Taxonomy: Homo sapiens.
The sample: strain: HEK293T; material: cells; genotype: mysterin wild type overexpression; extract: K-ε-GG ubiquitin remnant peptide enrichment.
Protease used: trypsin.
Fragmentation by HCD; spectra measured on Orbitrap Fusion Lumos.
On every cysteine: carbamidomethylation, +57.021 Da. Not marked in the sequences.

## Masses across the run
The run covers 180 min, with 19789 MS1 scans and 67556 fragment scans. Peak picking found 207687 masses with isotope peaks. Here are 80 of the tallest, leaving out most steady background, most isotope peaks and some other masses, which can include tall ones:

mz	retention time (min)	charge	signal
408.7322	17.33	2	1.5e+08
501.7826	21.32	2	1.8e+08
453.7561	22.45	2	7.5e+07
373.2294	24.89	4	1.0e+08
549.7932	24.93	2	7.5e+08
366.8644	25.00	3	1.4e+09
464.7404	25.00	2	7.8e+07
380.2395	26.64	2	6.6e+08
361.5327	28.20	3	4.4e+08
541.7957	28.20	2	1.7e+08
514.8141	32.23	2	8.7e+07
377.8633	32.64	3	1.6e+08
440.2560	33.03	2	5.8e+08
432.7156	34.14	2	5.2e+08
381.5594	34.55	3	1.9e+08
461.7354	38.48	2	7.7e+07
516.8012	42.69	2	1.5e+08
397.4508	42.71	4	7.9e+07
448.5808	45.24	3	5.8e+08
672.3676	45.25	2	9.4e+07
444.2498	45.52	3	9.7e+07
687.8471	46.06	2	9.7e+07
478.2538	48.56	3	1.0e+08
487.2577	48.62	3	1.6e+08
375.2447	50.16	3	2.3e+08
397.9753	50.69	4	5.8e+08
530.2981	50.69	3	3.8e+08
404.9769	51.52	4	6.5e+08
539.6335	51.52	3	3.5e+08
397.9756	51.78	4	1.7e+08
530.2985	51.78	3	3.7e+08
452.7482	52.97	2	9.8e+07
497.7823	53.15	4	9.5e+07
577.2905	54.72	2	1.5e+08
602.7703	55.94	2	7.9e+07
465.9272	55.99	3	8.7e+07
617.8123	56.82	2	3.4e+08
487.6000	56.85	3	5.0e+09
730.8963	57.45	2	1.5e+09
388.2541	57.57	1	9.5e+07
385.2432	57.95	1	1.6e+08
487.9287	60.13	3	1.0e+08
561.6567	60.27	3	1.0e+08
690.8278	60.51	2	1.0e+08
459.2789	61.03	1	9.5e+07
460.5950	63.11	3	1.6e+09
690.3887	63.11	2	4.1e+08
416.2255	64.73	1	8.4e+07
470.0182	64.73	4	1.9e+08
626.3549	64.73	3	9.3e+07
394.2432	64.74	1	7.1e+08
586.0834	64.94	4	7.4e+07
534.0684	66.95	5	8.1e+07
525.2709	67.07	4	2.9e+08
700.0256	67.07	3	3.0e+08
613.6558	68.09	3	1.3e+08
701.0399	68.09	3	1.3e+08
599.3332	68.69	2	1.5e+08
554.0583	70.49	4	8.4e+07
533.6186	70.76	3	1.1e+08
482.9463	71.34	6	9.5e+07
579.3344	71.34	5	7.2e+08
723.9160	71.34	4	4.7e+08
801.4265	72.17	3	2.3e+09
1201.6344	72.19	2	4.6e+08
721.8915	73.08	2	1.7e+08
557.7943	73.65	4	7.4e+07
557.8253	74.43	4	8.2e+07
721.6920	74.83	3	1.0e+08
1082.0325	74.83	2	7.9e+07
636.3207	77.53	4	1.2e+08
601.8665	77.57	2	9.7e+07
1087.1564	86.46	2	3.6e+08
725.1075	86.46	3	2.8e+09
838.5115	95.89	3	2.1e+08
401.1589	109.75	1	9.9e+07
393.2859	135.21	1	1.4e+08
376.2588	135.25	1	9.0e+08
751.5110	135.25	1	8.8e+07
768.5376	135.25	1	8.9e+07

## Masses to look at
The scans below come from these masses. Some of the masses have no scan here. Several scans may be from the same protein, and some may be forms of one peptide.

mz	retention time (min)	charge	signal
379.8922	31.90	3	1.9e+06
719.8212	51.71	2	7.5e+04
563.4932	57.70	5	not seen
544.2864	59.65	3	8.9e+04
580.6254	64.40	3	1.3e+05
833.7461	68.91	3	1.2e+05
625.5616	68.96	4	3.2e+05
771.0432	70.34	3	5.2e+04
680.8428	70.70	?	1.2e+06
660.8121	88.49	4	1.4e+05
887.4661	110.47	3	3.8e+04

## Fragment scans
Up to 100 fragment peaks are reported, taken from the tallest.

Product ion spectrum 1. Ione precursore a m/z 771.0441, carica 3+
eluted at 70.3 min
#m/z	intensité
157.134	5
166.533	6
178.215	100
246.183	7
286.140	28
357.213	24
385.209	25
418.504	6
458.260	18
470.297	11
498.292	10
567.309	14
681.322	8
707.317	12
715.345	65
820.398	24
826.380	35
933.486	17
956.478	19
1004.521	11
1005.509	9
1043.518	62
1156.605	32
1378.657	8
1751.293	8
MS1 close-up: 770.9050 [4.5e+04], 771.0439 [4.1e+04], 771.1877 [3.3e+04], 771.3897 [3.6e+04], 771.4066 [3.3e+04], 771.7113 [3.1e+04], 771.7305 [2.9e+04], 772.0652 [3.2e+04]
Peptide candidates: {"K[GG]AMKGFGTDEQAIIDCLGSR": "weak", "KAMK[GG]GFGTDEQAIIDCLGSR": "very weak"}
Too few site-determining ions to place the modification firmly.
From: Annexin A11 (ANXA11, P50995), if the peptide is right
Fragment matches (top candidate): 820.398 = y7, 933.486 = y8, 707.317 = y6, 1004.521 = y9, 1378.657 = b12, 681.322 = b12-NH3²⁺
Probably mixed in: LGDVISIQPCPDVK [z=2] - 246.183 = y2, 286.140 = b3, 385.209 = b4, 458.260 = y4, 498.292 = b5, 715.345 = y6, 1043.518 = y9, 1156.605 = y10

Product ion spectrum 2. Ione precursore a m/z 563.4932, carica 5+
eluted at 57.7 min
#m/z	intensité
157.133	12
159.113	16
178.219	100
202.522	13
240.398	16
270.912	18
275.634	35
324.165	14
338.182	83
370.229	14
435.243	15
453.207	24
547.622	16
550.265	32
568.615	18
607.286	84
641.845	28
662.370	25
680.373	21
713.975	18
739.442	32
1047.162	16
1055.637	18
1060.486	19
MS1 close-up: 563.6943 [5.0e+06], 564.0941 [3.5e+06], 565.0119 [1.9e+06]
Peptide candidates: {"SVHKVEPITK[GG]HIGLVYSGM[Oxidation]GPDYR": "strong"}
From: Proteasome subunit alpha type-2 (PSMA2, P25787)
Fragment matches: 607.286 = y5, 338.182 = y2, 275.634 = y4²⁺, 550.265 = y4, 662.370 = b6-H2O, 453.207 = y3, 680.373 = b6, 159.113 = a2, 324.165 = b3

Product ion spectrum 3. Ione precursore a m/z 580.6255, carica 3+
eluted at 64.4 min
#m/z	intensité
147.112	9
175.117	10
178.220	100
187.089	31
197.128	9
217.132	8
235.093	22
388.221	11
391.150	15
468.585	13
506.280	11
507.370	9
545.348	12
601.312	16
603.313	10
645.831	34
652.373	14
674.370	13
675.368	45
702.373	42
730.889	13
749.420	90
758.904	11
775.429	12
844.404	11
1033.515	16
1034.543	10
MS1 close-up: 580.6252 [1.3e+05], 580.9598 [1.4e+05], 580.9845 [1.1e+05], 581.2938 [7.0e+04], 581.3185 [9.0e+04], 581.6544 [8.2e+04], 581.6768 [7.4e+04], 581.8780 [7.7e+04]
Peptide candidates: {"MMQPFNK[GG]PSGTFIK": "strong"}
From: DBIRD complex subunit ZNF326 (ZNF326, Q5BKZ1)
Fragment matches: 749.420 = y7, 675.368 = y11²⁺, 235.093 = a2, 601.312 = PFNK[GG] internal, 391.150 = b3, 652.373 = y6, 730.889 = y12-NH3²⁺, 603.313 = PSGTFI internal, 147.112 = y1

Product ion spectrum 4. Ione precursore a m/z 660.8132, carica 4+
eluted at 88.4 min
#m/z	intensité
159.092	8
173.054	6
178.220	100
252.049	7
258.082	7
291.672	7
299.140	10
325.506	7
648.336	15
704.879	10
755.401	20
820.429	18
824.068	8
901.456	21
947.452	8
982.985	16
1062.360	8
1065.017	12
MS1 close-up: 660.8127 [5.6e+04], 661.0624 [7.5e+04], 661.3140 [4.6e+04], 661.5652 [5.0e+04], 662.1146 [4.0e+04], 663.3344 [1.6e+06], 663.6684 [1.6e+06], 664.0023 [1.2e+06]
Peptide candidates: {"GDGPWYYYETIDK[GG]ELIDHSPK": "moderate", "GDGPWYYYETIDKELIDHSPK[GG]": "very weak"}
Too few site-determining ions to place the modification firmly.
From: NADH dehydrogenase [ubiquinone] 1 beta subcomplex subunit 5, mitochondrial (NDUFB5, O43674)
Fragment matches (top candidate): 901.456 = y14²⁺, 755.401 = y12²⁺, 982.985 = y15²⁺, 648.336 = y10²⁺, 704.879 = y11²⁺, 159.092 = imm W, 173.054 = b2

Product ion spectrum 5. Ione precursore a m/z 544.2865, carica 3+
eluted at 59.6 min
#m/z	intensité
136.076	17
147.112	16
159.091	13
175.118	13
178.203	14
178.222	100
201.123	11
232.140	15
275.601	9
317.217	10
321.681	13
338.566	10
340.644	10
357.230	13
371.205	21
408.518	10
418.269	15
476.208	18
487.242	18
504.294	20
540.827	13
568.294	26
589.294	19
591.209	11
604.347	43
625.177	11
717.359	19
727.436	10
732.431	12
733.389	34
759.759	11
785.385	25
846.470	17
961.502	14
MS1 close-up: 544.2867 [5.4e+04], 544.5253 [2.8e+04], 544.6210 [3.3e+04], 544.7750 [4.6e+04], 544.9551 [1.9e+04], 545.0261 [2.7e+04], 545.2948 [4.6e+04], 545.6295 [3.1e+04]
Peptide candidates: {"LK[GG]ENADLEWTAVK": "very strong"}
From: Interleukin-1 receptor-associated kinase 1 (IRAK1, P51617)
Fragment matches: 604.347 = y5, 733.389 = y6, 785.385 = b6, 846.470 = y7, 147.112 = y1, 418.269 = y4, 961.502 = y8, 159.091 = imm W, 201.123 = y4-NH3²⁺, 317.217 = y3

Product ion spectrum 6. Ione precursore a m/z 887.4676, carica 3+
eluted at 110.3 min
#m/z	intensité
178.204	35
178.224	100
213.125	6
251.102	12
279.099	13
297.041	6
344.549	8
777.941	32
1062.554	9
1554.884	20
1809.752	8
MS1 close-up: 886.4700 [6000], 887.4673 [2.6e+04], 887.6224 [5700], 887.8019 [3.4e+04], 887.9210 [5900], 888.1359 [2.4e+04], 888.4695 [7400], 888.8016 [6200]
Peptide candidates: {"DYVLDCNILPPLLQLFSK[GG]QNR": "weak"}
From: Importin subunit alpha-5 (KPNA1, P52294), if the peptide is right
Fragment matches: 777.941 = y12²⁺, 1554.884 = y12, 279.099 = b2, 251.102 = a2

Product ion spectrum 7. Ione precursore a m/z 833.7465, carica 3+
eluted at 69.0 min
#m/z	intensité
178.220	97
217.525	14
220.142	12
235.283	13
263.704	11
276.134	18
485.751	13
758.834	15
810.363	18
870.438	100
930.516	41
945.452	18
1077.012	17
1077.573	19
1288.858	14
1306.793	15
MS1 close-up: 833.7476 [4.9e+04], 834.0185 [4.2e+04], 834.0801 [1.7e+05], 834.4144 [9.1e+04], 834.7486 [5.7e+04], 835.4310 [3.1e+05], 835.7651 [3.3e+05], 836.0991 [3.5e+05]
Peptide candidates: {"AGFAGDQIPK[GG]YCFPNYVGRPK": "strong"}
From: Alpha-centractin (ACTR1A, P61163) (or a close relative)
Fragment matches: 870.438 = y13²⁺, 930.516 = y8, 810.363 = PK[GG]YCF internal, 276.134 = b3

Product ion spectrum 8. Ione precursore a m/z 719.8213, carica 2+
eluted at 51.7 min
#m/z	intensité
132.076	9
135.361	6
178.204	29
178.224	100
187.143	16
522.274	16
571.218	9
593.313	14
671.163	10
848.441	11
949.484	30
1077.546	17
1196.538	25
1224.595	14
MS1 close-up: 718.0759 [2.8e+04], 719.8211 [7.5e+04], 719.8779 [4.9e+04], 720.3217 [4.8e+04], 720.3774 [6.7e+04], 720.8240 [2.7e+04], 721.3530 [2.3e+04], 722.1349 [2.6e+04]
Peptide candidates: {"NQGGSSWEAPYSR": "strong"}
From: DBIRD complex subunit ZNF326 (ZNF326, Q5BKZ1)
Fragment matches: 1196.538 = y11, 522.274 = y4, 593.313 = y5

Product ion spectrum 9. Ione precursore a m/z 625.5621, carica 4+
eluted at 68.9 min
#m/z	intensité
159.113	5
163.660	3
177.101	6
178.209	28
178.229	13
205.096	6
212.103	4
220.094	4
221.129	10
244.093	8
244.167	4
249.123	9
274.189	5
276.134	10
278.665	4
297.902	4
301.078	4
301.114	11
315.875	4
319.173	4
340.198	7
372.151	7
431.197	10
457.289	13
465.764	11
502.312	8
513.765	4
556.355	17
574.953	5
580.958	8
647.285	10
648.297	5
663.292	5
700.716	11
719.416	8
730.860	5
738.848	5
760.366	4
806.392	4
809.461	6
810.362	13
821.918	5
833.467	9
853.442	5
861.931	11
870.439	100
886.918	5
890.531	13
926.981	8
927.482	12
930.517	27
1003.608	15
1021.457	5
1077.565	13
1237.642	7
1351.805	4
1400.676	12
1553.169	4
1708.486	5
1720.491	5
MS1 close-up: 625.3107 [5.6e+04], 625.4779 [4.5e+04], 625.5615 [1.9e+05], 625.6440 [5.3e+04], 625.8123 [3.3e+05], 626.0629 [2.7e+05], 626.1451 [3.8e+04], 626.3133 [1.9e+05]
Same neutral mass as scan 7, at another charge and at about the same time. Recurring here: that scan's b3, y8 and y13²⁺.
Peptide candidates: {"AGFAGDQIPK[GG]YCFPNYVGRPK": "very strong"}
From: Alpha-centractin (ACTR1A, P61163) (or a close relative)
Fragment matches: 870.439 = y13²⁺, 930.517 = y8, 556.355 = y5, 1077.565 = y9, 810.362 = PK[GG]YCF internal, 457.289 = y4, 1400.676 = y11, 927.482 = y14²⁺ 13C, 465.764 = y8²⁺, 301.114 = GDQ internal, 861.931 = y13-NH3²⁺, 276.134 = b3, 647.285 = b7, 833.467 = y7, 244.093 = DQ internal, 719.416 = y6, 926.981 = y14²⁺, 372.151 = AGDQ internal, 340.198 = PK[GG] internal, 205.096 = GF internal, 177.101 = GF-CO internal, 663.292 = PK[GG]YC internal, 821.918 = y12²⁺, 760.366 = b8, 244.167 = y2, 212.103 = PN internal

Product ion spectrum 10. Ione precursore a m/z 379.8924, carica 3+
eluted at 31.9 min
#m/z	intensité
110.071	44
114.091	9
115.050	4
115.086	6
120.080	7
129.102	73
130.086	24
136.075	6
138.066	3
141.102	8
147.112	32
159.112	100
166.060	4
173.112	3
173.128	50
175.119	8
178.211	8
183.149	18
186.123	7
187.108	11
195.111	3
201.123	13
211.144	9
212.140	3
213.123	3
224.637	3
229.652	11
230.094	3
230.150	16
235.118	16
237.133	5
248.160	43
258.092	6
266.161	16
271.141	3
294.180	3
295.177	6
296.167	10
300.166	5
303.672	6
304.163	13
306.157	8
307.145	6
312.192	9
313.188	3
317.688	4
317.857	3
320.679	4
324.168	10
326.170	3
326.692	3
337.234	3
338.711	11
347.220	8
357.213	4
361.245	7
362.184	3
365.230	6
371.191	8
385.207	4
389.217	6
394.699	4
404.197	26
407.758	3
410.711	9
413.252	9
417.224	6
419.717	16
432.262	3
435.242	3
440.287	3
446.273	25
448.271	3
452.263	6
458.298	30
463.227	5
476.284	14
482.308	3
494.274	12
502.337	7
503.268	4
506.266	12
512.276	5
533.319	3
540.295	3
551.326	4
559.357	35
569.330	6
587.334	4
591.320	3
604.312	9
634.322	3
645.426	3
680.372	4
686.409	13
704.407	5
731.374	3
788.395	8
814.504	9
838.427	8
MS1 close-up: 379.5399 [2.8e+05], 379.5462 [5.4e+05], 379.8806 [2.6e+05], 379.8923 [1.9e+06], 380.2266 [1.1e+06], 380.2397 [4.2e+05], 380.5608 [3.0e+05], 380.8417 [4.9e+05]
Peptide candidates: {"SVHKVEPITK": "very strong"}
From: Proteasome subunit alpha type-2 (PSMA2, P25787)
Fragment matches: 159.112 = a2, 129.102 = y1-H2O, 110.071 = imm H, 248.160 = y2, 147.112 = y1, 458.298 = y4, 130.086 = y1-NH3, 230.150 = y2-H2O, 476.284 = y8²⁺, 686.409 = y6, 494.274 = HKVE internal, 187.108 = b2, 229.652 = y4²⁺, 324.168 = b3, 312.192 = PIT internal, 814.504 = y7, 306.157 = b3-H2O, 361.245 = y3, 569.330 = y5-H2O, 365.230 = VHK internal, 452.263 = b4, 389.217 = b7²⁺, 357.213 = KVE internal, 551.326 = b5, 587.334 = y5, 680.372 = b6, 440.287 = y4-H2O, 533.319 = b5-H2O, 294.180 = PIT-H2O internal, 407.758 = y7²⁺, 317.857 = y8³⁺, 326.170 = VEP internal
Probably mixed in: IGKPHTVPCK [z=3] - 307.145 = y2, 404.197 = y3, 503.268 = y4, 604.312 = y5, 838.427 = y7

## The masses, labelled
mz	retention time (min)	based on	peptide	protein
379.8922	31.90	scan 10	SVHKVEPITK	PSMA2
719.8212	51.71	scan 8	NQGGSSWEAPYSR	ZNF326
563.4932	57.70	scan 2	SVHKVEPITK[GG]HIGLVYSGM[Oxidation]GPDYR	PSMA2
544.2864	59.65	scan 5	LK[GG]ENADLEWTAVK	IRAK1
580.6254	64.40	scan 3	MMQPFNK[GG]PSGTFIK	ZNF326
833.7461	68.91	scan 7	AGFAGDQIPK[GG]YCFPNYVGRPK	ACTR1A (or a close relative)
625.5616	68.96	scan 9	AGFAGDQIPK[GG]YCFPNYVGRPK	ACTR1A (or a close relative)
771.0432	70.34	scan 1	K[GG]AMKGFGTDEQAIIDCLGSR (only a guess)	ANXA11, if the peptide is right
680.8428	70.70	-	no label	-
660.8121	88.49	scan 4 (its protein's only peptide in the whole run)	GDGPWYYYETIDK[GG]ELIDHSPK (site uncertain)	NDUFB5 (rests on one peptide)
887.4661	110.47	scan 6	DYVLDCNILPPLLQLFSK[GG]QNR (uncertain)	KPNA1, if the peptide is right

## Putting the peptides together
- Scans 2 and 10: 2 peptides of Proteasome subunit alpha type-2 (PSMA2, P25787). These scans cover residues 61-84 of its 234 residues.
- Scans 3 and 8: 2 peptides of DBIRD complex subunit ZNF326 (ZNF326, Q5BKZ1). These scans cover residues 126-138 and 241-254 of its 582 residues.